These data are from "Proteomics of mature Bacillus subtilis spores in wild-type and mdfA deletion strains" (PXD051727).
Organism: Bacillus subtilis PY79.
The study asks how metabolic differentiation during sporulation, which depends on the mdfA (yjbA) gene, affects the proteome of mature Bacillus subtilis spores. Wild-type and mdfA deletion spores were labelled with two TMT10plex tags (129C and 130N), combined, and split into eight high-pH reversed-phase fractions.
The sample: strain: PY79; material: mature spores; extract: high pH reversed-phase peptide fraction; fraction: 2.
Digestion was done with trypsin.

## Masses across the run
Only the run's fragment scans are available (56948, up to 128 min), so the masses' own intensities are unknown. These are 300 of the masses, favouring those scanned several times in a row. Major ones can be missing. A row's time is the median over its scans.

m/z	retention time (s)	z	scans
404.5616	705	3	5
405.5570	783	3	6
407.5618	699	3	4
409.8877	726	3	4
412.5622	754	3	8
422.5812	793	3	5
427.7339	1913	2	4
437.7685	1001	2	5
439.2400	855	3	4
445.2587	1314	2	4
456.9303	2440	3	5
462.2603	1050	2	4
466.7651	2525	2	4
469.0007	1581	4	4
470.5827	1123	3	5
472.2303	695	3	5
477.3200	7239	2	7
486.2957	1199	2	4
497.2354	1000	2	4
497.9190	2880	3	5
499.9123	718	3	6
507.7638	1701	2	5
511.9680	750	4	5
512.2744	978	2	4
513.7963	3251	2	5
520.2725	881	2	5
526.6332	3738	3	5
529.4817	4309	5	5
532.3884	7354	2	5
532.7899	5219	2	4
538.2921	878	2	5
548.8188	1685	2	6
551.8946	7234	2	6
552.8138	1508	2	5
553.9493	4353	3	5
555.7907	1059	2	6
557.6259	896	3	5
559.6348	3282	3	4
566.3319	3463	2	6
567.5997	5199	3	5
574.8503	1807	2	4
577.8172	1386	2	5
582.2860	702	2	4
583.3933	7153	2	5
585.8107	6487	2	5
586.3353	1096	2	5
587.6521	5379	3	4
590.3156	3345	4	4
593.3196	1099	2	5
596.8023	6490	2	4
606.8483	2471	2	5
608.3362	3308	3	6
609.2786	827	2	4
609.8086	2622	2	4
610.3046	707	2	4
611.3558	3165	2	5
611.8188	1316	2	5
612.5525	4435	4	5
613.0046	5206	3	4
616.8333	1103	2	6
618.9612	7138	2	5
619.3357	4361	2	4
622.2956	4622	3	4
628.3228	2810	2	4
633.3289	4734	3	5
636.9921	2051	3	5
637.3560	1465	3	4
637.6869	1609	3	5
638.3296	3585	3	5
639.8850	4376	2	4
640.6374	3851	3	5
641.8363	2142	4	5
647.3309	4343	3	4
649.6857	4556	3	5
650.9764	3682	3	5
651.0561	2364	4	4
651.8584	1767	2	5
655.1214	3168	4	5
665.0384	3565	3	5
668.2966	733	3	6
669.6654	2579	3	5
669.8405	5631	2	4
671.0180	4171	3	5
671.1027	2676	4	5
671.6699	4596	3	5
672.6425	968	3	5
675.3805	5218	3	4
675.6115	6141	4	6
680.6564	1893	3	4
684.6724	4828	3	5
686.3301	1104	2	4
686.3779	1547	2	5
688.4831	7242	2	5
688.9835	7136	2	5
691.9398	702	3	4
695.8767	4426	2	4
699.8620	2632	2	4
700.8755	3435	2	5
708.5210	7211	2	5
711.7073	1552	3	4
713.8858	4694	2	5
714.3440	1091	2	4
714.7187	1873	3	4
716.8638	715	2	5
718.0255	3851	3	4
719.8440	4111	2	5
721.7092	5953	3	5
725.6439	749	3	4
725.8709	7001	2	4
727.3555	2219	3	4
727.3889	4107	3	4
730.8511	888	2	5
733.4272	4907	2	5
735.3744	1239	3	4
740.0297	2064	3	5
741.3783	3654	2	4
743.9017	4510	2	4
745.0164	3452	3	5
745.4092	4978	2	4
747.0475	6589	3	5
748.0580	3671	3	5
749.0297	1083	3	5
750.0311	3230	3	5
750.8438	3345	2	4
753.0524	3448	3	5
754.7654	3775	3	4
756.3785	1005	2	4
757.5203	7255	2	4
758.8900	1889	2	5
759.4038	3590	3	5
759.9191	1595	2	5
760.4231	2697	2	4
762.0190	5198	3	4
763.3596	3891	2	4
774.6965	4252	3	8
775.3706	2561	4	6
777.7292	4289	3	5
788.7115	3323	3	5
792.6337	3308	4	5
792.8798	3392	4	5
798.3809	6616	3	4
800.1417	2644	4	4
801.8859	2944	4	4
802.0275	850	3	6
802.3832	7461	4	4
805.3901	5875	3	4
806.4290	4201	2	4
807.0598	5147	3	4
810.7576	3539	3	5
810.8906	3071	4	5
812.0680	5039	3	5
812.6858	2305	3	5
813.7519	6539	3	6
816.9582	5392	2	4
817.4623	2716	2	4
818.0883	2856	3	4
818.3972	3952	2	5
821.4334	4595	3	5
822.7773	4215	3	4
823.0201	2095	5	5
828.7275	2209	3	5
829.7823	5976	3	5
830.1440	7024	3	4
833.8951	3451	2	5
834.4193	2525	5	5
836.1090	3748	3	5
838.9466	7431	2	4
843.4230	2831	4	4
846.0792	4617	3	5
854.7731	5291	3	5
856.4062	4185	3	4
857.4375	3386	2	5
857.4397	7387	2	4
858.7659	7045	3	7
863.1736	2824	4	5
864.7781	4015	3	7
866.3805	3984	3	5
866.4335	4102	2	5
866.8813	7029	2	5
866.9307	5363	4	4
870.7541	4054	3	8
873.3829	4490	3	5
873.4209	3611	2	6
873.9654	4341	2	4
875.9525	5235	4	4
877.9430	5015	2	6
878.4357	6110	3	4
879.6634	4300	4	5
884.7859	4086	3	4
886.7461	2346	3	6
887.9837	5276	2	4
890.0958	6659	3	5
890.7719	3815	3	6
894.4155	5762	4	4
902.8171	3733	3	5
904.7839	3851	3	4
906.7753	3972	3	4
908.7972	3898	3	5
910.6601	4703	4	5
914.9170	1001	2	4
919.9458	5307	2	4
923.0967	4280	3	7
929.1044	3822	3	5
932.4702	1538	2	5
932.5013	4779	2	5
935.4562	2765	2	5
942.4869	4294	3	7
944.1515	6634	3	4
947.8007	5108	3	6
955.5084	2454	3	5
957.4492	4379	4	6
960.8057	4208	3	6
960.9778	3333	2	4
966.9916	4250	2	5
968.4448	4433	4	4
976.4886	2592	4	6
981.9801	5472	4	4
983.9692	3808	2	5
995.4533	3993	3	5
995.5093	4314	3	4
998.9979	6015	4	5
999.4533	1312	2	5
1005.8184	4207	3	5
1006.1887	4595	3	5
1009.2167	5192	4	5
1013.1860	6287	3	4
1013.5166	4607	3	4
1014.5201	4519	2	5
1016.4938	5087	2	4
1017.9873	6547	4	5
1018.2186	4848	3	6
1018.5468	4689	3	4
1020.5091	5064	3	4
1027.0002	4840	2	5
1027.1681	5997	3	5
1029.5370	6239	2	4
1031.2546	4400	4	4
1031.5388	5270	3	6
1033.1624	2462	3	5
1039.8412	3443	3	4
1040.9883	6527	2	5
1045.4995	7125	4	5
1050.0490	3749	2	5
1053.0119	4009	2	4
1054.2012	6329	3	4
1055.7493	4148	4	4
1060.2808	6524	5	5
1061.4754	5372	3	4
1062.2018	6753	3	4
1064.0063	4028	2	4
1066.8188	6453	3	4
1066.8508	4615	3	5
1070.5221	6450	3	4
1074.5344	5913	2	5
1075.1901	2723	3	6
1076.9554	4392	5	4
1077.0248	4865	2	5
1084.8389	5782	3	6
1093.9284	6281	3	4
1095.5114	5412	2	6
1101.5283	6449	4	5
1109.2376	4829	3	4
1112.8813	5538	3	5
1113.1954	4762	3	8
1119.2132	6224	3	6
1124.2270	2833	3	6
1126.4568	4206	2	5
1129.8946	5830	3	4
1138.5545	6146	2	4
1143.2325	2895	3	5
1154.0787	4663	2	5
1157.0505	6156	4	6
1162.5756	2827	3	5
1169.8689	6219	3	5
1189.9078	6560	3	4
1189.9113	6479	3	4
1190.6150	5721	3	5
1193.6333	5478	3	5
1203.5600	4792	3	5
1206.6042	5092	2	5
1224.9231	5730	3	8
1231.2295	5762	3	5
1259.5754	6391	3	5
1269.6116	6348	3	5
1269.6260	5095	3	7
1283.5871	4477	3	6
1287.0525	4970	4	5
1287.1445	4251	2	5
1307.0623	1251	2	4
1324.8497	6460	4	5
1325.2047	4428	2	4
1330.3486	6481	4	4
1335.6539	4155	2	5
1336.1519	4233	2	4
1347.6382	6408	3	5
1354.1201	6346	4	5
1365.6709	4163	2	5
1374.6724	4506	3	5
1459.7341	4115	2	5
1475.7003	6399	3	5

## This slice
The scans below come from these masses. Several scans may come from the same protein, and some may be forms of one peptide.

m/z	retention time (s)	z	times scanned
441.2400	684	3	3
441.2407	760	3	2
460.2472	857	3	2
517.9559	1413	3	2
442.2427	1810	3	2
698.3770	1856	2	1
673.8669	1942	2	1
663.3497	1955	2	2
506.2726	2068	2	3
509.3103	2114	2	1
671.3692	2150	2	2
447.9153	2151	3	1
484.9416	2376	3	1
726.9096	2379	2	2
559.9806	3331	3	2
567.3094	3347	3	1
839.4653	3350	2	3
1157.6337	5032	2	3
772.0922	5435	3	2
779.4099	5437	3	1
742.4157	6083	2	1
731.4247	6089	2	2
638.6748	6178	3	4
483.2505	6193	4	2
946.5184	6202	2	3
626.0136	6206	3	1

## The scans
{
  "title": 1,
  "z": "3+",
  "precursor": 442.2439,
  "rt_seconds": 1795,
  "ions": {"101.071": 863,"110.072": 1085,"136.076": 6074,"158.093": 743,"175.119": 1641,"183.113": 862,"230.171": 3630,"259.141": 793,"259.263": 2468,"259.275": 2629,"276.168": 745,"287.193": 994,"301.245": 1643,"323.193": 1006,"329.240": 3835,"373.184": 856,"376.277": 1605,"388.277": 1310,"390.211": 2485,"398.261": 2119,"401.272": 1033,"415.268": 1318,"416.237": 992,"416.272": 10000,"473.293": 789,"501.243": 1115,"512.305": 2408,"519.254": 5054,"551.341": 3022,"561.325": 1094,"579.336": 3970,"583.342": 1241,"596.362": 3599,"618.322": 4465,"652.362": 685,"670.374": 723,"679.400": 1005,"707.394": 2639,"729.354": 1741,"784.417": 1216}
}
Ion assignments: 175.119 (y1+); 276.168 (y2+); 390.211 (y3+); 519.254 (y4+); 618.322 (y5+); 329.240 (b1+); 416.272 (b2+); 579.336 (b3+); 707.394 (b4+); 158.093 (y1-NH3+); 259.141 (y2-NH3+); 373.184 (y3-NH3+); 501.243 (y4-H2O+); 729.354 (y6-NH3+); 398.261 (b2-H2O+); 561.325 (b3-H2O+); 301.245 (a1+); 388.277 (a2+); 551.341 (a3+); 679.400 (a4+); 101.071 (immonium Q); 136.076 (immonium Y); 230.171 (tag ion)
Putative IDs:
#1 (+229.16)-VSYQVENTR, probability 0.90

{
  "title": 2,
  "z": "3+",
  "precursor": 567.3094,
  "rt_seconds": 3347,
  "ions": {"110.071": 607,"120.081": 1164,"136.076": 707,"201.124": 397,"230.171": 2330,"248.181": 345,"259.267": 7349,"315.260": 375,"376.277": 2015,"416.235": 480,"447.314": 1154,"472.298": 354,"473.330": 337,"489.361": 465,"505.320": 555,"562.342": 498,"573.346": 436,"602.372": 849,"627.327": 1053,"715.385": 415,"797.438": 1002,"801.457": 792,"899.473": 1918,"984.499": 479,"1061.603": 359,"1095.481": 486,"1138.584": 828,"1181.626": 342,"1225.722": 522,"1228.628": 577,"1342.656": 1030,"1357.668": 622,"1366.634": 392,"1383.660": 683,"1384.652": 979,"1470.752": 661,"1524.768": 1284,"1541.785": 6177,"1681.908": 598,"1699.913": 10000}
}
Ion assignments: 376.277 (y1+); 447.314 (y2+); 562.342 (y3+); 899.473 (y6+); 1228.628 (y9+); 1357.668 (y10+); 472.298 (b2+); 573.346 (b3+); 801.457 (b5+); 1138.584 (b8+); 315.260 (a1+); 1699.913 (precursor+); 230.171 (tag ion)
Putative IDs:
#1 (+229.16)-IETVEISDDAK(+229.16) + a sodium ion in place of a proton (+21.982 Da) (site open), probability 0.90

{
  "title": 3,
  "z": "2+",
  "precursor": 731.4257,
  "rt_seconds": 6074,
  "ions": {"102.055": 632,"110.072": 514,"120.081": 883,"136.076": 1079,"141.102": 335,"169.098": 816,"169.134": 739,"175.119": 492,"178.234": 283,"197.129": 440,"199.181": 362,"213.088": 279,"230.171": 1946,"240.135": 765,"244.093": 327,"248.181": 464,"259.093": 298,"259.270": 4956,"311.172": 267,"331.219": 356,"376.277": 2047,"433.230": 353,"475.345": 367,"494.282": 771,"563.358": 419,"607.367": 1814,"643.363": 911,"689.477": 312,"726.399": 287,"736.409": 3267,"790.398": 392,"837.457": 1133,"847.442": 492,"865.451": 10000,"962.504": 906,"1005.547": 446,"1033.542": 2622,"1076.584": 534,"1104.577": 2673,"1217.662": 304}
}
Ion assignments: 331.219 (b1+); 494.282 (b2+); 607.367 (b3+); 736.409 (b4+); 865.451 (b5+); 962.504 (b6+); 1033.542 (b7+); 1104.577 (b8+); 1217.662 (b9+); 847.442 (b5-H2O+); 837.457 (a5+); 1005.547 (a7+); 1076.584 (a8+); 141.102 (int(PA-CO)); 169.098 (int(PA)); 240.135 (int(PAA)); 259.093 (int(EE)); 102.055 (immonium E); 136.076 (immonium Y); 230.171 (tag ion)
Putative IDs:
#1 (+229.16)-TYLEEPAALIL, probability 0.99

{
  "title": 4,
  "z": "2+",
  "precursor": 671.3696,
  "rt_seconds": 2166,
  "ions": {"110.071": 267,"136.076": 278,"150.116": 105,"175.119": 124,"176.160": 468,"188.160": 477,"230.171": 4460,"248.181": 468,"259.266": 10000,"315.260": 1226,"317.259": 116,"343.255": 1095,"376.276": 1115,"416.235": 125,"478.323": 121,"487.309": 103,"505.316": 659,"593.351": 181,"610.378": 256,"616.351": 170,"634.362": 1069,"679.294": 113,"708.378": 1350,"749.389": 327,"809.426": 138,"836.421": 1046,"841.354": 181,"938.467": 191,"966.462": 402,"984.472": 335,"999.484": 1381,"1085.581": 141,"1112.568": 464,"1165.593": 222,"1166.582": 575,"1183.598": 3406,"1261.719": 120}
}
Ion assignments: 376.276 (y1+); 505.316 (y2+); 634.362 (y3+); 749.389 (y4+); 836.421 (y5+); 999.484 (y6+); 343.255 (b1+); 593.351 (b3+); 708.378 (b4+); 966.462 (b6+); 487.309 (y2-H2O+); 616.351 (y3-H2O+); 315.260 (a1+); 478.323 (a2+); 938.467 (a6+); 136.076 (immonium Y); 230.171 (tag ion)
Putative IDs:
#1 (+229.16)-IYSDEEK(+229.16), probability 0.99

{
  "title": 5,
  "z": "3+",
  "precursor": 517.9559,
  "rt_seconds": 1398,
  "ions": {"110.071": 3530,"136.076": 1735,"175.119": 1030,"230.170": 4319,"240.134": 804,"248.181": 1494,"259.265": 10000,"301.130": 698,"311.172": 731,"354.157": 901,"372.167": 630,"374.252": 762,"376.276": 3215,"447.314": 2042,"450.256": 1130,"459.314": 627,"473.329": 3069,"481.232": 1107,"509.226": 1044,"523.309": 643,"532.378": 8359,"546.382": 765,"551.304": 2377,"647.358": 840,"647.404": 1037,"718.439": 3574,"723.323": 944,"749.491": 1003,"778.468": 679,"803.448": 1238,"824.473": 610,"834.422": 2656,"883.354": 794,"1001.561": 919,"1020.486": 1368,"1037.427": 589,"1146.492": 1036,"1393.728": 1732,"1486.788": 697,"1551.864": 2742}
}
Ion assignments: 175.119 (y1+); 532.378 (y2+); 647.404 (y3+); 718.439 (y4+); 1001.561 (y7+); 450.256 (b2+); 551.304 (b3+); 834.422 (b6+); 1020.486 (b8+); 523.309 (a3+); 1551.864 (precursor+); 136.076 (immonium Y); 230.170 (tag ion)
Putative IDs:
#1 (+229.16)-GYTPADAN(+0.98)K(+229.16)R, probability 0.99

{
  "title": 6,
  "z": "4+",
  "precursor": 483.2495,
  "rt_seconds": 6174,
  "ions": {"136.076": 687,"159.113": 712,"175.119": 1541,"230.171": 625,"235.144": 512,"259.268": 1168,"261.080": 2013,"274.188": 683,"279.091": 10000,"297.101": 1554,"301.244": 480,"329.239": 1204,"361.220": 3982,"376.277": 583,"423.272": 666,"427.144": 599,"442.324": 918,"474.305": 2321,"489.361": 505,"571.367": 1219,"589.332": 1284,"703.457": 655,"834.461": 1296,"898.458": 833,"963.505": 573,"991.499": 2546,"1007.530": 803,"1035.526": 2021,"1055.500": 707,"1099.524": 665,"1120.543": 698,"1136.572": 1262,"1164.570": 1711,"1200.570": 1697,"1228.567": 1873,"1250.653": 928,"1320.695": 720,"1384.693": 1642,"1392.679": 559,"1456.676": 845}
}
Ion assignments: 175.119 (y1+); 274.188 (y2+); 361.220 (y3+); 474.305 (y4+); 589.332 (y5+); 329.239 (b1+); 442.324 (b2+); 571.367 (b3+); 1099.524 (b7+); 1228.567 (b8+); 1456.676 (b10+); 1035.526 (b7-CH4SO+); 1164.570 (b8-CH4SO+); 1392.679 (b10-CH4SO+); 301.244 (a1+); 1200.570 (a8+); 230.171 (tag ion)
Putative IDs:
#1 (+229.16)-VLEM(+15.99)TIEELDLSVR with a calcium ion in place of two protons (+37.947 Da) (unlocalised), probability 0.90

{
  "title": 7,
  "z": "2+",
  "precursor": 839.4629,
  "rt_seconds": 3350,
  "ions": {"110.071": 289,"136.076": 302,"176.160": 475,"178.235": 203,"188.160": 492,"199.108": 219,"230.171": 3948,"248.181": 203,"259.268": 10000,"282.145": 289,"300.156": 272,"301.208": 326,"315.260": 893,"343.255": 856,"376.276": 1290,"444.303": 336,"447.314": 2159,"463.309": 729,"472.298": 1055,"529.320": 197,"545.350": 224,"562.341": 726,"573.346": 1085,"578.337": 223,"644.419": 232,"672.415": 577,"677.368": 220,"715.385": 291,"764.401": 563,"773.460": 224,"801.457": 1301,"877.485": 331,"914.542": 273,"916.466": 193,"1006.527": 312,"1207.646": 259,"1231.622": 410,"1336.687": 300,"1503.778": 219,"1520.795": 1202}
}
Relative to scan 2, this peptide measures about 22.00 Da lighter. Recurring here: that scan's b2+, b3+, b5+, y1+, y2+ and y3+. Moved by the same mass: that scan's y6+ to 877.485.
Ion assignments: 376.276 (y1+); 447.314 (y2+); 562.341 (y3+); 677.368 (y4+); 764.401 (y5+); 877.485 (y6+); 1006.527 (y7+); 343.255 (b1+); 472.298 (b2+); 573.346 (b3+); 672.415 (b4+); 801.457 (b5+); 914.542 (b6+); 1231.622 (b9+); 315.260 (a1+); 444.303 (a2+); 545.350 (a3+); 644.419 (a4+); 773.460 (a5+); 230.171 (tag ion)
Putative IDs:
#1 (+229.16)-IETVEISDDAK(+229.16), probability 0.90

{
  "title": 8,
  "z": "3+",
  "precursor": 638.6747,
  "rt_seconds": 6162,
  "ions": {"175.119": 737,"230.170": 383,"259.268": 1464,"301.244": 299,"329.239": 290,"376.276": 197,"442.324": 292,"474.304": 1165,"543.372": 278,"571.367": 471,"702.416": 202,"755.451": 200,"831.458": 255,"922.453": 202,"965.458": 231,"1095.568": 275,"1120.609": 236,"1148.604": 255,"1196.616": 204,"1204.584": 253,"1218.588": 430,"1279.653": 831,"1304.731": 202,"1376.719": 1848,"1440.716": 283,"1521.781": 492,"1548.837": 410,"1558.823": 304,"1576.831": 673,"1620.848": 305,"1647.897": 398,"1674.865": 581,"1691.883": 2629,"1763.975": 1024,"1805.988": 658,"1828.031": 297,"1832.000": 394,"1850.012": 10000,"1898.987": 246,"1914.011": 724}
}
Compared with scan 6, the neutral mass is about 15.97 Da lighter. The peaks in common include scan 6's b1+, b2+, b3+, y1+ and y4+. Moved by the same mass: that scan's b10+ to 1440.716.
Ion assignments: 175.119 (y1+); 474.304 (y4+); 702.416 (y6+); 831.458 (y7+); 1095.568 (y9+); 1196.616 (y10+); 329.239 (b1+); 442.324 (b2+); 571.367 (b3+); 1440.716 (b10+); 965.458 (y8-NH3+); 1279.653 (y11-CH4SO+); 1521.781 (y13-CH4SO+); 755.451 (b5-CH4SO+); 1148.604 (b8-CH4SO+); 1376.719 (b10-CH4SO+); 1576.831 (b12-CH4SO+); 301.244 (a1+); 543.372 (a3+); 1914.011 (precursor+); 230.170 (tag ion)
Putative IDs:
#1 (+229.16)-VLEM(+15.99)TIEELDLSVR and a sodium ion in place of a proton (+21.982 Da), position not fixed by the fragments, probability 0.90

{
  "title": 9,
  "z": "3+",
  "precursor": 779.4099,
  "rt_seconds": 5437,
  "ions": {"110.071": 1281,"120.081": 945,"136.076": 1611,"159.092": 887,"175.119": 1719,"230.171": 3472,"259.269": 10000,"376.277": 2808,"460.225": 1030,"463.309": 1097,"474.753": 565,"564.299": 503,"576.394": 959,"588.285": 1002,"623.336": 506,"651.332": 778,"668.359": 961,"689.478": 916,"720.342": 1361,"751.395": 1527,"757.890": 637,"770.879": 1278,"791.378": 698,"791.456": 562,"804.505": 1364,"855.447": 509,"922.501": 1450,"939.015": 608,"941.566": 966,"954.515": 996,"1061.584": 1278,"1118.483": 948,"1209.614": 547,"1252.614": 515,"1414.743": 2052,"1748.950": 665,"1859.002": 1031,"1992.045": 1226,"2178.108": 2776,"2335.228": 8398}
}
Ion assignments: 175.119 (y1+); 922.501 (y8+); 1748.950 (y16+); 939.015 (y17++); 1992.045 (y18+); 460.225 (b2+); 588.285 (b3+); 855.447 (b6+); 954.515 (b7+); 1414.743 (b11+); 1252.614 (y11-NH3+); 1859.002 (y17-H2O+); 136.076 (immonium Y); 230.171 (tag ion)
Putative IDs:
#1 (+229.16)-DDQPIGVIPIDSIYTPVSR plus a sodium ion in place of a proton (+21.982 Da), site not determined, probability 0.40

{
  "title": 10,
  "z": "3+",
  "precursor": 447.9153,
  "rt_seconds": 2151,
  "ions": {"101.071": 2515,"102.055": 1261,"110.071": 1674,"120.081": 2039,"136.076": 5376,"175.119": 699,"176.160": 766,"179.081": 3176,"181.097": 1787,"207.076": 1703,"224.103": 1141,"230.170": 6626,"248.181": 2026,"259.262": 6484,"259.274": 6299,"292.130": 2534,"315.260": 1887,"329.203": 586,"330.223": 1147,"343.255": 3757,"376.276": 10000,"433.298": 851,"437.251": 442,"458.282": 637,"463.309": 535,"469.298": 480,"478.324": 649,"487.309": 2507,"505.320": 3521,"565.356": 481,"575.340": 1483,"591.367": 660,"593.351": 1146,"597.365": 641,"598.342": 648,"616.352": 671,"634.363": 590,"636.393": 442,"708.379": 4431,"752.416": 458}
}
The same neutral mass as scan 4, at another charge and at about the same time. Shared peaks include that scan's b1+, b3+, b4+, y1+, y2+ and y3+.
Ion assignments: 376.276 (y1+); 505.320 (y2+); 634.363 (y3+); 343.255 (b1+); 593.351 (b3+); 708.379 (b4+); 487.309 (y2-H2O+); 616.352 (y3-H2O+); 575.340 (b3-H2O+); 315.260 (a1+); 478.324 (a2+); 565.356 (a3+); 102.055 (immonium E); 136.076 (immonium Y); 230.170 (tag ion)
Putative IDs:
#1 (+229.16)-IYSDEEK(+229.16), probability 0.95

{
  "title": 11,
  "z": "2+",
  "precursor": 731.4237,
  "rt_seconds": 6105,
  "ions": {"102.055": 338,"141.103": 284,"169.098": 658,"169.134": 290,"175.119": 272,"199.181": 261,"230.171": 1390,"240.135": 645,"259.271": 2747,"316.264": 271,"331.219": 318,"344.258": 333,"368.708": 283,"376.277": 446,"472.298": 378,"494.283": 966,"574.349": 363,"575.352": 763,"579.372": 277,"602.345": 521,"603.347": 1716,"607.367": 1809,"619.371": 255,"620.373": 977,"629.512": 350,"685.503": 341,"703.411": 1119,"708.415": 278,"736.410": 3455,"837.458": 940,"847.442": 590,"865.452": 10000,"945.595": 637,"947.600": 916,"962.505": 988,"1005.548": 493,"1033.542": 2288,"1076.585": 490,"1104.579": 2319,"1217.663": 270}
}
Same precursor as scan 3. The peaks in common include that scan's b2+, b3+, b4+, b5+, b6+, b7+, b8+ and b9+.
Ion assignments: 331.219 (b1+); 494.283 (b2+); 607.367 (b3+); 736.410 (b4+); 865.452 (b5+); 962.505 (b6+); 1033.542 (b7+); 1104.579 (b8+); 1217.663 (b9+); 847.442 (b5-H2O+); 579.372 (a3+); 708.415 (a4+); 837.458 (a5+); 1005.548 (a7+); 1076.585 (a8+); 141.103 (int(PA-CO)); 169.098 (int(PA)); 240.135 (int(PAA)); 102.055 (immonium E); 230.171 (tag ion)
Putative IDs:
#1 (+229.16)-TYLEEPAALIL, probability 0.99

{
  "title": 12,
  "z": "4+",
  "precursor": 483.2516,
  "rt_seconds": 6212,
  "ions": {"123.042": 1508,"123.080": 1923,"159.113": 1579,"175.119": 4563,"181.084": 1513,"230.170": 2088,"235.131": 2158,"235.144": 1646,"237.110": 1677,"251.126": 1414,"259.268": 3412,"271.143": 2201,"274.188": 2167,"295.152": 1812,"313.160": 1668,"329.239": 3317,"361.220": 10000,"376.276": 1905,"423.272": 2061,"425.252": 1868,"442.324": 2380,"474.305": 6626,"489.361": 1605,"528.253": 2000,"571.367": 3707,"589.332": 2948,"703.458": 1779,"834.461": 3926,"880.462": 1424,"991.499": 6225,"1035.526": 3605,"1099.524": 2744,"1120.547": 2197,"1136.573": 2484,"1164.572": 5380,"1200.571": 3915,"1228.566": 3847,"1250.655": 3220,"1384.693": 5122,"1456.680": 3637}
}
Same precursor as scan 6. A modification may sit on another residue here, which would move the fragments between the two sites. The peaks in common include scan 6's b7+, b8+, b10+, y1+, y2+, y3+, y4+ and y5+.
Ion assignments: 175.119 (y1+); 274.188 (y2+); 361.220 (y3+); 474.305 (y4+); 589.332 (y5+); 329.239 (b1+); 442.324 (b2+); 571.367 (b3+); 1099.524 (b7+); 1228.566 (b8+); 1456.680 (b10+); 1164.572 (b8-CH4SO+); 230.170 (tag ion)
Putative IDs:
#1 (+229.16)-VLEM(+15.99)TIEELDLSVR plus a potassium ion in place of a proton (+37.956 Da), site not determined, probability 0.90

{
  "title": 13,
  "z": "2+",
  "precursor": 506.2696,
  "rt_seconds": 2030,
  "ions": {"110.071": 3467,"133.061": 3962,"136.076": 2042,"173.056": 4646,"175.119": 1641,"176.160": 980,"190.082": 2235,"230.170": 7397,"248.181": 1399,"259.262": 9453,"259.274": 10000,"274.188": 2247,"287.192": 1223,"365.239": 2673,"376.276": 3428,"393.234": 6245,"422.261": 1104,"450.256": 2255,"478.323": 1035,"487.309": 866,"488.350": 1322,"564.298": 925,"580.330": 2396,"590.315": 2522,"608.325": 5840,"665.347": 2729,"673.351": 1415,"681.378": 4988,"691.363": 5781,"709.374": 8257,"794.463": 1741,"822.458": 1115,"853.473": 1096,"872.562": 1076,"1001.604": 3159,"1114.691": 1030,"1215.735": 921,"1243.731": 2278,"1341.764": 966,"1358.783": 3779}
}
Ion assignments: 133.061 (y1+); 190.082 (y2+); 287.192 (b1+); 450.256 (b2+); 608.325 (b4+); 709.374 (b5+); 822.458 (b6+); 173.056 (y2-NH3+); 590.315 (b4-H2O+); 691.363 (b5-H2O+); 422.261 (a2+); 580.330 (a4+); 681.378 (a5+); 794.463 (a6+); 136.076 (immonium Y); 230.170 (tag ion)
Putative IDs:
#1 (+229.16)-GYGTTLGN, probability 0.99

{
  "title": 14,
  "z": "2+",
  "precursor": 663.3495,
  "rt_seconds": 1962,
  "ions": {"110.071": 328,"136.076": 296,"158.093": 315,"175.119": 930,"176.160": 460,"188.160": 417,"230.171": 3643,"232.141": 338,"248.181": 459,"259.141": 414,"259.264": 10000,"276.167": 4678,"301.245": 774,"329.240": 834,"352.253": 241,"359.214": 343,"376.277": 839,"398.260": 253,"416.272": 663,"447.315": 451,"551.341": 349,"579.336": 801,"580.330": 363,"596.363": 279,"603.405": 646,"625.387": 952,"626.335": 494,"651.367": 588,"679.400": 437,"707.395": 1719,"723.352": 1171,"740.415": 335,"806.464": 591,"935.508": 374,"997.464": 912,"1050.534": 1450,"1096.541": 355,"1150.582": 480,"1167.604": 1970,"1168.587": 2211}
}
Against scan 1, the neutral mass is about 0.97 Da heavier. Recurring here: that scan's b1+, b2+, b3+, b4+, y1+ and y2+.
Ion assignments: 175.119 (y1+); 276.167 (y2+); 997.464 (y8+); 329.240 (b1+); 416.272 (b2+); 579.336 (b3+); 707.395 (b4+); 806.464 (b5+); 935.508 (b6+); 1050.534 (b7+); 158.093 (y1-NH3+); 259.141 (y2-NH3+); 398.260 (b2-H2O+); 301.245 (a1+); 551.341 (a3+); 679.400 (a4+); 136.076 (immonium Y); 230.171 (tag ion)
Putative IDs:
#1 (+229.16)-VSYQVEN(+0.98)TR, probability 0.99

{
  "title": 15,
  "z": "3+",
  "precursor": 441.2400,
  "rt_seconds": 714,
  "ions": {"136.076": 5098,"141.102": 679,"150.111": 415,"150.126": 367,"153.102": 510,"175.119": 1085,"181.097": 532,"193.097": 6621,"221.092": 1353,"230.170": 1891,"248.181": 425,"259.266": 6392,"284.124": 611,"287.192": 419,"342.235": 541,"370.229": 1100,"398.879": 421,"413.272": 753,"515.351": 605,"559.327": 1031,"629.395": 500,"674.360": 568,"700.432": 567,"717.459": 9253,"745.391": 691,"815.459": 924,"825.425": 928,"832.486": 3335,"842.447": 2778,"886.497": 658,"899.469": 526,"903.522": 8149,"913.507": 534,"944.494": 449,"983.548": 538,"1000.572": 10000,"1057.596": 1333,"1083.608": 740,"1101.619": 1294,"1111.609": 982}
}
Ion assignments: 175.119 (y1+); 717.459 (y4+); 832.486 (y5+); 903.522 (y6+); 1000.572 (y7+); 1101.619 (y8+); 221.092 (b2+); 515.351 (y2-NH3+); 629.395 (y3-NH3+); 700.432 (y4-NH3+); 815.459 (y5-NH3+); 886.497 (y6-NH3+); 983.548 (y7-NH3+); 1083.608 (y8-H2O+); 193.097 (a2+); 284.124 (int(PAD)); 136.076 (immonium Y); 230.170 (tag ion)
Putative IDs:
#1 GYTPADANK(+229.16)R, probability 0.99

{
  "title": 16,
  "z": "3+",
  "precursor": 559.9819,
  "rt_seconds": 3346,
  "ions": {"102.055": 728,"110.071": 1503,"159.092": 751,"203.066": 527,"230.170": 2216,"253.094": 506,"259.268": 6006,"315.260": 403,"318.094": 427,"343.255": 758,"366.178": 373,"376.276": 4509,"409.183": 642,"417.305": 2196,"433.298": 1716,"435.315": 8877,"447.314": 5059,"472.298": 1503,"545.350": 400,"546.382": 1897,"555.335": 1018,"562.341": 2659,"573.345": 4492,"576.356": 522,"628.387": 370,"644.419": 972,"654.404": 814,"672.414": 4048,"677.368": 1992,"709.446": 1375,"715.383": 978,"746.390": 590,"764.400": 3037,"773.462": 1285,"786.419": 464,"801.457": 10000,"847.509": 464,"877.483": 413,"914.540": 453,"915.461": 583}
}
Same neutral mass as scan 7, at another charge and at about the same time. Recurring here: that scan's b5+, b6+, y1+, y2+, y3+, y4+, y5+ and y6+.
Ion assignments: 376.276 (y1+); 447.314 (y2+); 562.341 (y3+); 677.368 (y4+); 764.400 (y5+); 877.483 (y6+); 343.255 (b1+); 472.298 (b2+); 573.345 (b3+); 672.414 (b4+); 801.457 (b5+); 914.540 (b6+); 746.390 (y5-H2O+); 555.335 (b3-H2O+); 654.404 (b4-H2O+); 315.260 (a1+); 545.350 (a3+); 644.419 (a4+); 773.462 (a5+); 203.066 (int(SD)); 318.094 (int(SDD)); 102.055 (immonium E); 230.170 (tag ion)
Putative IDs:
#1 (+229.16)-IETVEISDDAK(+229.16), probability 0.99
Apparently also in the isolation window: (+229.16)-ALEGDAEWEAK(+229.16)/3 at m/z 559.63, with 576.356 (y3+); 715.383 (b5+); 786.419 (b6+); 915.461 (b7+)

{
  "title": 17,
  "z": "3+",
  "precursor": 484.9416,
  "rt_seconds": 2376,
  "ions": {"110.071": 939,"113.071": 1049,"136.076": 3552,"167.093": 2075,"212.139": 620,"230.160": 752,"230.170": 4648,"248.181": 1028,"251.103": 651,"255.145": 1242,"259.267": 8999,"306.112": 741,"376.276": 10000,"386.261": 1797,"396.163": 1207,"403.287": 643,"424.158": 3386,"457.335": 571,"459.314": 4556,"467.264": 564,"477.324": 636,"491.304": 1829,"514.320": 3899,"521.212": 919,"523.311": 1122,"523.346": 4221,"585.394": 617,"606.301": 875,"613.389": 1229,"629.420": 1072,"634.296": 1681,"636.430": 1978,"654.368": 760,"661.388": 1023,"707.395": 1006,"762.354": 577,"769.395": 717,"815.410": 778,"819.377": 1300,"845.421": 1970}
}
Ion assignments: 376.276 (y1+); 491.304 (y2+); 654.368 (y3+); 769.395 (y4+); 386.261 (b2+); 514.320 (b3+); 613.389 (b4+); 585.394 (a4+); 136.076 (immonium Y); 230.170 (tag ion)
Putative IDs:
#1 (+229.16)-VGQVAN(+0.98)YDK(+229.16), probability 0.99

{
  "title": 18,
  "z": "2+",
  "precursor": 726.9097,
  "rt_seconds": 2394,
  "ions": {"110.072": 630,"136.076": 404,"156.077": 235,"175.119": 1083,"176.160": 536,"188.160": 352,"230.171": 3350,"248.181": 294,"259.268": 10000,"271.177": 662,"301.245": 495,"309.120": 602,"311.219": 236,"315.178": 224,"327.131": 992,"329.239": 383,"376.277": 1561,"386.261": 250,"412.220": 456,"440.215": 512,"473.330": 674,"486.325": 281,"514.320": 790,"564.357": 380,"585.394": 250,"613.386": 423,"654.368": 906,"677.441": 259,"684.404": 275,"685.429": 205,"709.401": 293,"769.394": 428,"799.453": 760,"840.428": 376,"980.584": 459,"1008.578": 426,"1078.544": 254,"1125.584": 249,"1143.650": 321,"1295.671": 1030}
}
The same neutral mass as scan 17, in a different charge state and at about the same time. Recurring here: scan 17's b2+, b3+, b4+, y1+, y3+ and y4+.
Ion assignments: 376.277 (y1+); 654.368 (y3+); 769.394 (y4+); 840.428 (y5+); 329.239 (b1+); 386.261 (b2+); 514.320 (b3+); 613.386 (b4+); 799.453 (b6+); 301.245 (a1+); 486.325 (a3+); 585.394 (a4+); 136.076 (immonium Y); 230.171 (tag ion)
Putative IDs:
#1 (+229.16)-VGQVAN(+0.98)YDK(+229.16), probability 0.99

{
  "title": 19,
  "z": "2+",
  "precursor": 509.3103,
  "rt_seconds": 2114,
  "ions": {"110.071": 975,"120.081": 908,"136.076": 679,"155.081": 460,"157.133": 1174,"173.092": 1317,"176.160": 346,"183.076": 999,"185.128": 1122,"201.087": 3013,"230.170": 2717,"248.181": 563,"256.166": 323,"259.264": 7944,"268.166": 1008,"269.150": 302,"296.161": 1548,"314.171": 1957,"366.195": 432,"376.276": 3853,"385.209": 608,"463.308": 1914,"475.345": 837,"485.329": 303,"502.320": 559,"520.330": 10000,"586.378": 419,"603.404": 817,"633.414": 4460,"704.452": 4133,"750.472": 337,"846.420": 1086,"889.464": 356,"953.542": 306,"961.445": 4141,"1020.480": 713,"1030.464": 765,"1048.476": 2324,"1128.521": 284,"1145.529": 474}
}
Ion assignments: 376.276 (y1+); 463.308 (y2+); 520.330 (y3+); 633.414 (y4+); 704.452 (y5+); 201.087 (b2+); 314.171 (b3+); 385.209 (b4+); 502.320 (y3-H2O+); 183.076 (b2-H2O+); 296.161 (b3-H2O+); 173.092 (a2+); 157.133 (int(AI-CO)); 185.128 (int(AI)); 256.166 (int(AIA)); 230.170 (tag ion)
Putative IDs:
#1 EAIALGSK(+229.16), probability 0.99

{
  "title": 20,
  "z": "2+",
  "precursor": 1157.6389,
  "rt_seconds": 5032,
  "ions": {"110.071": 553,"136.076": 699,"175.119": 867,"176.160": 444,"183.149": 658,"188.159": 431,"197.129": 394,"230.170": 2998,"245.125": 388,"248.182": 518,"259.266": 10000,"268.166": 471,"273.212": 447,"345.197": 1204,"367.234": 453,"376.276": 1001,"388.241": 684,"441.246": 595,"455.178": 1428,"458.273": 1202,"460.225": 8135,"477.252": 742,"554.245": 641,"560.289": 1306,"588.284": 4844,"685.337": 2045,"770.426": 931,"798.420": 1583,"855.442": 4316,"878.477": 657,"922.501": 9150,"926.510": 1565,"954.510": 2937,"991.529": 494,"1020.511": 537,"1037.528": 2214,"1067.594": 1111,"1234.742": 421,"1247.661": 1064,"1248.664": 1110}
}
Ion assignments: 175.119 (y1+); 458.273 (y4+); 922.501 (y8+); 1037.528 (y9+); 1247.661 (y11+); 345.197 (b1+); 460.225 (b2+); 588.284 (b3+); 685.337 (b4+); 798.420 (b5+); 855.442 (b6+); 954.510 (b7+); 1067.594 (b8+); 245.125 (y2-NH3+); 441.246 (y4-NH3+); 1020.511 (y9-NH3+); 560.289 (a3+); 770.426 (a5+); 926.510 (a7+); 197.129 (int(PV)); 268.166 (int(PIG)); 367.234 (int(PIGV)); 136.076 (immonium Y); 230.170 (tag ion); 1248.664 (y11+ M+1)
Putative IDs:
#1 (+229.16)-DDQPIGVIPIDSIYTPVSR, probability 0.90

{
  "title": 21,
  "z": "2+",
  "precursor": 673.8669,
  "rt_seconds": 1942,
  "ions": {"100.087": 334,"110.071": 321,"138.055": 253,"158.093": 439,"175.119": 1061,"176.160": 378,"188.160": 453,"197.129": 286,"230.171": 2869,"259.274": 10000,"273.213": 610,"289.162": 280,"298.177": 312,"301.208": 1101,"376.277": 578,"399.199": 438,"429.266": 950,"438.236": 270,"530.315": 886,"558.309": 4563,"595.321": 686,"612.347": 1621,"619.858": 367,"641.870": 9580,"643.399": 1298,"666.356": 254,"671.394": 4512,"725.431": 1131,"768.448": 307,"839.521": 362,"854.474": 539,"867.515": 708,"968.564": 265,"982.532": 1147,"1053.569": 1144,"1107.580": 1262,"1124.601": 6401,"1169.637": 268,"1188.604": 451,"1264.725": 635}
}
Ion assignments: 175.119 (y1+); 301.208 (b1+); 429.266 (b2+); 558.309 (b3+); 671.394 (b4+); 768.448 (b5+); 867.515 (b6+); 968.564 (b7+); 158.093 (y1-NH3+); 612.347 (y6-CH4SO+); 725.431 (y7-CH4SO+); 854.474 (y8-CH4SO+); 982.532 (y9-CH4SO+); 273.213 (a1+); 530.315 (a3+); 643.399 (a4+); 839.521 (a6+); 641.870 (precursor-CH4SO++); 298.177 (int(PVT)); 230.171 (tag ion)
Putative IDs:
#1 (+229.16)-AQEIPVTGM(+15.99)R, probability 0.99

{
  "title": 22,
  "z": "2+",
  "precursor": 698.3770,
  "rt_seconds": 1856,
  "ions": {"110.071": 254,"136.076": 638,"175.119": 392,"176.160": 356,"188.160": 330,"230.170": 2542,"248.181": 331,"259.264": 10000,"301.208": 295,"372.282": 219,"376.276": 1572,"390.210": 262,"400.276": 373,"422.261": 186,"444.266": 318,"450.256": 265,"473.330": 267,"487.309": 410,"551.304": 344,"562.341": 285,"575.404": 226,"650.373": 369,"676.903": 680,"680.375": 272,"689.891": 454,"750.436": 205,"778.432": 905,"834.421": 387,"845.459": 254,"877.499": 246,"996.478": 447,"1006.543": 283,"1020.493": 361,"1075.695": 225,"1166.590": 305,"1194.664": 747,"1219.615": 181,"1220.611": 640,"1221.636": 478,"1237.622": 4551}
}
Ion assignments: 376.276 (y1+); 562.341 (y3+); 845.459 (y6+); 450.256 (b2+); 551.304 (b3+); 834.421 (b6+); 1020.493 (b8+); 422.261 (a2+); 136.076 (immonium Y); 230.170 (tag ion)
Putative IDs:
#1 (+229.16)-GYTPADAN(+0.98)K(+229.16), probability 0.35

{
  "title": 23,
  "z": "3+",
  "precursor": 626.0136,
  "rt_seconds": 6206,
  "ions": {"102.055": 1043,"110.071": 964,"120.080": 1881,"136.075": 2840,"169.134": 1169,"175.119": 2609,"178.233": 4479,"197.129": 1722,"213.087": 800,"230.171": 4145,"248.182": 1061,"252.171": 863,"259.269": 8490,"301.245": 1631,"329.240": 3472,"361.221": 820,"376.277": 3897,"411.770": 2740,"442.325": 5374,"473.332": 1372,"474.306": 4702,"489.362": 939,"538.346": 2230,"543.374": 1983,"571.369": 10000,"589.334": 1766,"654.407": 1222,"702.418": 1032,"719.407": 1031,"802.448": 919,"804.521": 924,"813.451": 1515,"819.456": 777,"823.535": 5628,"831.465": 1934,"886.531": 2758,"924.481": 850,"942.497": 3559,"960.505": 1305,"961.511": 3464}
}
Compared with scan 8, this peptide measures about 37.98 Da lighter. The peaks in common include scan 8's b1+, b2+, b3+, y1+, y4+ and y7+.
Ion assignments: 175.119 (y1+); 361.221 (y3+); 474.306 (y4+); 589.334 (y5+); 831.465 (y7+); 960.505 (y8+); 329.240 (b1+); 442.325 (b2+); 571.369 (b3+); 813.451 (y7-H2O+); 942.497 (y8-H2O+); 301.245 (a1+); 543.374 (a3+); 102.055 (immonium E); 230.171 (tag ion)
Putative IDs:
#1 (+229.16)-VLEMTIEELDLSVR, probability 0.99

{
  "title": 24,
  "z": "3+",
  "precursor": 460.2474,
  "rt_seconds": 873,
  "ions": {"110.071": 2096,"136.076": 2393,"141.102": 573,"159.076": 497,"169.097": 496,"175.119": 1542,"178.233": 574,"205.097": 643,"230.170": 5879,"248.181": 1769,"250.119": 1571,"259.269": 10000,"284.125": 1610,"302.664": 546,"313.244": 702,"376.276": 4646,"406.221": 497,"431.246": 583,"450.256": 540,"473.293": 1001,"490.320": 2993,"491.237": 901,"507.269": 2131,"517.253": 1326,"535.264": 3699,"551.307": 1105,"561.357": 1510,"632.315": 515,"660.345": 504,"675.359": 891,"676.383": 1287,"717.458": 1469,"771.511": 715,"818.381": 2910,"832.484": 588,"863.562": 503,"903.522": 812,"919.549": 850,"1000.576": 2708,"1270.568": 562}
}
Ion assignments: 376.276 (y1+); 490.320 (y2+); 561.357 (y3+); 676.383 (y4+); 535.264 (b5+); 632.315 (b6+); 818.381 (b8+); 473.293 (y2-NH3+); 517.253 (b5-H2O+); 507.269 (a5+); 284.125 (int(PAD)); 136.076 (immonium Y); 230.170 (tag ion)
Putative IDs:
#1 GRGYTPADANK(+229.16), probability 0.99

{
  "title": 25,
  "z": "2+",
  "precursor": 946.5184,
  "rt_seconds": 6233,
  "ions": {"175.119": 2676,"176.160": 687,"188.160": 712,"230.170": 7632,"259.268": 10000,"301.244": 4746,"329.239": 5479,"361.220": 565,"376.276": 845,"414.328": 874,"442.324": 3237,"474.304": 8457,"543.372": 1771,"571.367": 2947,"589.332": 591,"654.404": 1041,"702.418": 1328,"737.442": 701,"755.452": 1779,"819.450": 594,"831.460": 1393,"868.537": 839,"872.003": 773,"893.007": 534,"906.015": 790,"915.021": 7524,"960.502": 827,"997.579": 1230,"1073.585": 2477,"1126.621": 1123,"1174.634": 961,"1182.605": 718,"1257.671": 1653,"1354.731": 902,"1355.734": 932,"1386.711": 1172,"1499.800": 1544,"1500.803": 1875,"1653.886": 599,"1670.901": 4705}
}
Relative to scan 23, this peptide measures about 16.00 Da heavier. The peaks in common include that scan's b2+, b3+, y1+, y3+, y4+, y5+, y7+ and y8+.
Ion assignments: 175.119 (y1+); 361.220 (y3+); 474.304 (y4+); 589.332 (y5+); 702.418 (y6+); 831.460 (y7+); 960.502 (y8+); 1073.585 (y9+); 1174.634 (y10+); 329.239 (b1+); 442.324 (b2+); 571.367 (b3+); 819.450 (b5+); 1257.671 (y11-CH4SO+); 1386.711 (y12-CH4SO+); 1499.800 (y13-CH4SO+); 654.404 (b4-CH4SO+); 755.452 (b5-CH4SO+); 868.537 (b6-CH4SO+); 997.579 (b7-CH4SO+); 1126.621 (b8-CH4SO+); 1354.731 (b10-CH4SO+); 301.244 (a1+); 414.328 (a2+); 543.372 (a3+); 230.170 (tag ion); 1355.734 (b10-CH4SO+ M+1); 1500.803 (y13-CH4SO+ M+1)
Putative IDs:
#1 (+229.16)-VLEM(+15.99)TIEELDLSVR, probability 0.99

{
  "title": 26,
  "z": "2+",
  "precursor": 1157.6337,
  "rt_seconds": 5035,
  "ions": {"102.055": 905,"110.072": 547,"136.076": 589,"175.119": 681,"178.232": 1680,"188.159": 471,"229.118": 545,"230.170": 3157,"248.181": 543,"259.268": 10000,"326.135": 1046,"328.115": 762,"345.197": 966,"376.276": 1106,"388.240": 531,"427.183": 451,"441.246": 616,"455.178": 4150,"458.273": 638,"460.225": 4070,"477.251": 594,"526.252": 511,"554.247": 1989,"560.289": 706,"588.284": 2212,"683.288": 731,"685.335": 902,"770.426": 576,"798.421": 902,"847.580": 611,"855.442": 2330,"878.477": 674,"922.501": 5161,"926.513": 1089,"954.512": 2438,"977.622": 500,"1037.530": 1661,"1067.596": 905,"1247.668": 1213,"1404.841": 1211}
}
Same precursor as scan 20 and at about the same time. Shared peaks include scan 20's b6+, b7+, b8+, y1+, y4+, y8+, y9+ and y11+.
Ion assignments: 175.119 (y1+); 458.273 (y4+); 922.501 (y8+); 1037.530 (y9+); 1247.668 (y11+); 345.197 (b1+); 460.225 (b2+); 588.284 (b3+); 685.335 (b4+); 798.421 (b5+); 855.442 (b6+); 954.512 (b7+); 1067.596 (b8+); 441.246 (y4-NH3+); 560.289 (a3+); 770.426 (a5+); 926.513 (a7+); 229.118 (int(ID)); 136.076 (immonium Y); 230.170 (tag ion)
Putative IDs:
#1 (+229.16)-DDQPIGVIPIDSIYTPVSR, probability 0.99

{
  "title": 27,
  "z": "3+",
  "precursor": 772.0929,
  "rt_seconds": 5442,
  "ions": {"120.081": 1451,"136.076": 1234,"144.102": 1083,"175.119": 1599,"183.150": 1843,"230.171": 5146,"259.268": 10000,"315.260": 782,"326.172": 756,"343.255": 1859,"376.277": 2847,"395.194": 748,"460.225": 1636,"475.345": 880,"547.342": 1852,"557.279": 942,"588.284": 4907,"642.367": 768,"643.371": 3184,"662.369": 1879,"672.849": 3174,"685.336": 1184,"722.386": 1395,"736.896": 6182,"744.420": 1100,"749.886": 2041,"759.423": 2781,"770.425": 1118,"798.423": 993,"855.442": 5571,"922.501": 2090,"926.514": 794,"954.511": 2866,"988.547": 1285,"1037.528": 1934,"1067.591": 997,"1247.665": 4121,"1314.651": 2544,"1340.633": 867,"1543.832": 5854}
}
The same neutral mass as scan 26, in a different charge state, but 7 min later. The peaks in common include scan 26's b5+, b6+, b7+, b8+, y1+, y8+, y9+ and y11+.
Ion assignments: 175.119 (y1+); 722.386 (y6+); 922.501 (y8+); 1037.528 (y9+); 1247.665 (y11+); 460.225 (b2+); 588.284 (b3+); 685.336 (b4+); 798.423 (b5+); 855.442 (b6+); 954.511 (b7+); 1067.591 (b8+); 770.425 (a5+); 926.514 (a7+); 326.172 (int(PID)); 136.076 (immonium Y); 230.171 (tag ion)
Putative IDs:
#1 (+229.16)-DDQPIGVIPIDSIYTPVSR, probability 0.90

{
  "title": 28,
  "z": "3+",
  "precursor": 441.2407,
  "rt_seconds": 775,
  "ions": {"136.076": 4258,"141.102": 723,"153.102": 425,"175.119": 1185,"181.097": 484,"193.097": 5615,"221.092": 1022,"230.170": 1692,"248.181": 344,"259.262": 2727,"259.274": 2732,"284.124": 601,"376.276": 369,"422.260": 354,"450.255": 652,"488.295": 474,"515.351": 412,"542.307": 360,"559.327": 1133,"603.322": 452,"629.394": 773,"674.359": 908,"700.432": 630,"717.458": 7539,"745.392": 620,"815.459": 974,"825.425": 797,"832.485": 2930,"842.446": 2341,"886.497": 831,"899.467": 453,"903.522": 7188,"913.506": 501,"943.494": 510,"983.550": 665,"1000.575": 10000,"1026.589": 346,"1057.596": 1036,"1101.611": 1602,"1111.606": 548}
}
The same precursor as scan 15. The peaks in common include scan 15's b2+, y1+, y4+, y5+, y6+ and y7+.
Ion assignments: 175.119 (y1+); 717.458 (y4+); 832.485 (y5+); 903.522 (y6+); 1000.575 (y7+); 221.092 (b2+); 515.351 (y2-NH3+); 629.394 (y3-NH3+); 700.432 (y4-NH3+); 815.459 (y5-NH3+); 886.497 (y6-NH3+); 983.550 (y7-NH3+); 542.307 (y8-H2O++); 193.097 (a2+); 284.124 (int(PAD)); 136.076 (immonium Y); 230.170 (tag ion)
Putative IDs:
#1 GYTPADANK(+229.16)R, probability 0.99

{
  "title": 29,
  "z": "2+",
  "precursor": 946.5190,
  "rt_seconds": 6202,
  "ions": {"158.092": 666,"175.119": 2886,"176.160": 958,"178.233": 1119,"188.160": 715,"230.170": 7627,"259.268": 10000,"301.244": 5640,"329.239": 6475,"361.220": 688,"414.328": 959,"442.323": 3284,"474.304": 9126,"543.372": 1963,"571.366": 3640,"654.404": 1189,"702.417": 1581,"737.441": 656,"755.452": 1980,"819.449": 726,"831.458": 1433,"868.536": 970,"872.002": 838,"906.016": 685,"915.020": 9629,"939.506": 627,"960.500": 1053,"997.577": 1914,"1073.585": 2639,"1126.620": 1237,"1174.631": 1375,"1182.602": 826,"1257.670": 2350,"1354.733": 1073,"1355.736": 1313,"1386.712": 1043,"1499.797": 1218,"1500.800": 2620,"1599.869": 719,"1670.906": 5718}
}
Same precursor as scan 25. Recurring here: that scan's y1+, y3+, y4+, y6+, y7+, y8+, y9+ and y10+.
Ion assignments: 175.119 (y1+); 361.220 (y3+); 474.304 (y4+); 702.417 (y6+); 831.458 (y7+); 960.500 (y8+); 1073.585 (y9+); 1174.631 (y10+); 329.239 (b1+); 442.323 (b2+); 571.366 (b3+); 819.449 (b5+); 158.092 (y1-NH3+); 1257.670 (y11-CH4SO+); 1386.712 (y12-CH4SO+); 1499.797 (y13-CH4SO+); 654.404 (b4-CH4SO+); 755.452 (b5-CH4SO+); 868.536 (b6-CH4SO+); 997.577 (b7-CH4SO+); 1126.620 (b8-CH4SO+); 1354.733 (b10-CH4SO+); 301.244 (a1+); 414.328 (a2+); 543.372 (a3+); 230.170 (tag ion); 1355.736 (b10-CH4SO+ M+1)
Putative IDs:
#1 (+229.16)-VLEM(+15.99)TIEELDLSVR, probability 0.99

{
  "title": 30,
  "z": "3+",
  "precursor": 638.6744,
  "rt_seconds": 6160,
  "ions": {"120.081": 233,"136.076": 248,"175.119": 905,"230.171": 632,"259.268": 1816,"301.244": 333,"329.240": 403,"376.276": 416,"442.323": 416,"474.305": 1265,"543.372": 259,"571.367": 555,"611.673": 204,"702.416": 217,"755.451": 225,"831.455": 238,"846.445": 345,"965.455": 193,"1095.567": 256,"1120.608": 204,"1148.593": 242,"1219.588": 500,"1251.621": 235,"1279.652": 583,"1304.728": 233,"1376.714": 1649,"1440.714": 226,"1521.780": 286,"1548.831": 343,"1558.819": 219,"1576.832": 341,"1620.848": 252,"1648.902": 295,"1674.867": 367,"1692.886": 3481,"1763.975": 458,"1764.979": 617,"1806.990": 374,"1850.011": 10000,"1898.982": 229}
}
The same precursor as scan 8 and at about the same time. Shared peaks include scan 8's b2+, b3+, b10+, y1+, y4+, y6+, y7+ and y9+.
Ion assignments: 175.119 (y1+); 474.305 (y4+); 702.416 (y6+); 831.455 (y7+); 1095.567 (y9+); 329.240 (b1+); 442.323 (b2+); 571.367 (b3+); 1440.714 (b10+); 965.455 (y8-NH3+); 1279.652 (y11-CH4SO+); 1521.780 (y13-CH4SO+); 755.451 (b5-CH4SO+); 1376.714 (b10-CH4SO+); 1576.832 (b12-CH4SO+); 301.244 (a1+); 543.372 (a3+); 230.171 (tag ion)
Putative IDs:
#1 (+229.16)-VLEM(+15.99)TIEELDLSVR with a sodium ion in place of a proton (+21.982 Da); the site is not settled, probability 0.90

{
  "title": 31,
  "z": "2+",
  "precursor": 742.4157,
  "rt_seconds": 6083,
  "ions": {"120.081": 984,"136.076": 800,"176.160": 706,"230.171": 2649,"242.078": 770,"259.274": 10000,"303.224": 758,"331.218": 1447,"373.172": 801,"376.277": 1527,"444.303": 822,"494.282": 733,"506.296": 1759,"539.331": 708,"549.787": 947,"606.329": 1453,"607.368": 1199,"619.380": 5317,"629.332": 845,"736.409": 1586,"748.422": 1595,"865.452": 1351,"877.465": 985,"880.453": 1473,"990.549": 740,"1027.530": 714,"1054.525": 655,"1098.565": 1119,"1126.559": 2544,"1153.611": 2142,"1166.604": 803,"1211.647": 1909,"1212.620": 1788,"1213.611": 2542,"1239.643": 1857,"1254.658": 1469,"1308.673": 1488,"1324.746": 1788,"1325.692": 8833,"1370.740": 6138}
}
Ion assignments: -
Putative IDs: no peptide assigned

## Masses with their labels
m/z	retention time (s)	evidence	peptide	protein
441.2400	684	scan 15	GYTPADANK(+229.16)R	rpoA
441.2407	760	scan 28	GYTPADANK(+229.16)R	rpoA
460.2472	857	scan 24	GRGYTPADANK(+229.16)	rpoA
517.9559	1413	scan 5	(+229.16)-GYTPADAN(+0.98)K(+229.16)R	rpoA
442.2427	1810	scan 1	(+229.16)-VSYQVENTR	rpoA
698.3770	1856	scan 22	(+229.16)-GYTPADAN(+0.98)K(+229.16) (only a guess)	rpoA, if the peptide is right
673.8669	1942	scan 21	(+229.16)-AQEIPVTGM(+15.99)R	acoC
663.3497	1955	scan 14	(+229.16)-VSYQVEN(+0.98)TR	rpoA
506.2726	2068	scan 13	(+229.16)-GYGTTLGN	rpoA
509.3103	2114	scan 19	EAIALGSK(+229.16)	rpoA
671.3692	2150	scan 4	(+229.16)-IYSDEEK(+229.16)	rpoA
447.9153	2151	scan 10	(+229.16)-IYSDEEK(+229.16)	rpoA
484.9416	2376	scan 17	(+229.16)-VGQVAN(+0.98)YDK(+229.16)	rpoA
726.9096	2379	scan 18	(+229.16)-VGQVAN(+0.98)YDK(+229.16)	rpoA
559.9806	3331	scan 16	(+229.16)-IETVEISDDAK(+229.16)	rpoA
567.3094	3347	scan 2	(+229.16)-IETVEISDDAK(+229.16) with a sodium ion in place of a proton (+21.982 Da) (unlocalised)	rpoA
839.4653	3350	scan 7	(+229.16)-IETVEISDDAK(+229.16)	rpoA
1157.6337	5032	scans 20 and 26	(+229.16)-DDQPIGVIPIDSIYTPVSR	rpoA
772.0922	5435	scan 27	(+229.16)-DDQPIGVIPIDSIYTPVSR	rpoA
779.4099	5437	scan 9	(+229.16)-DDQPIGVIPIDSIYTPVSR with a sodium ion in place of a proton (+21.982 Da); the site is not settled (only a guess)	rpoA, if the peptide is right
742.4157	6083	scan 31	unlabelled	-
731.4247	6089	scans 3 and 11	(+229.16)-TYLEEPAALIL	acoC
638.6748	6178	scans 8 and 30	(+229.16)-VLEM(+15.99)TIEELDLSVR with a sodium ion in place of a proton (+21.982 Da) (unlocalised)	rpoA
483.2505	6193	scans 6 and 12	(+229.16)-VLEM(+15.99)TIEELDLSVR plus a potassium ion in place of a proton (+37.956 Da), site not determined	rpoA
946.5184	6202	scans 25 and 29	(+229.16)-VLEM(+15.99)TIEELDLSVR	rpoA
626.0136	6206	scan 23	(+229.16)-VLEMTIEELDLSVR	rpoA

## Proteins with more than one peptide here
- Scans 1, 2, 4, 5, 6, 7, 8, 10, 12, 13, 14, 15, 16, 17, 18, 19, 20, 23, 24, 25, 26, 27, 28, 29 and 30: 10 peptides of DNA-directed RNA polymerase subunit alpha (rpoA, P20429). These scans cover residues 9-19, 31-38, 89-95, 145-193, 208-215 and 248-261 of its 314 residues. Scans 9 and 22 may belong here too.
- Scans 3, 11 and 21: 2 peptides of Dihydrolipoyllysine-residue acetyltransferase component of acetoin cleaving system (acoC, O31550). These scans cover residues 171-180 and 388-398 of its 398 residues.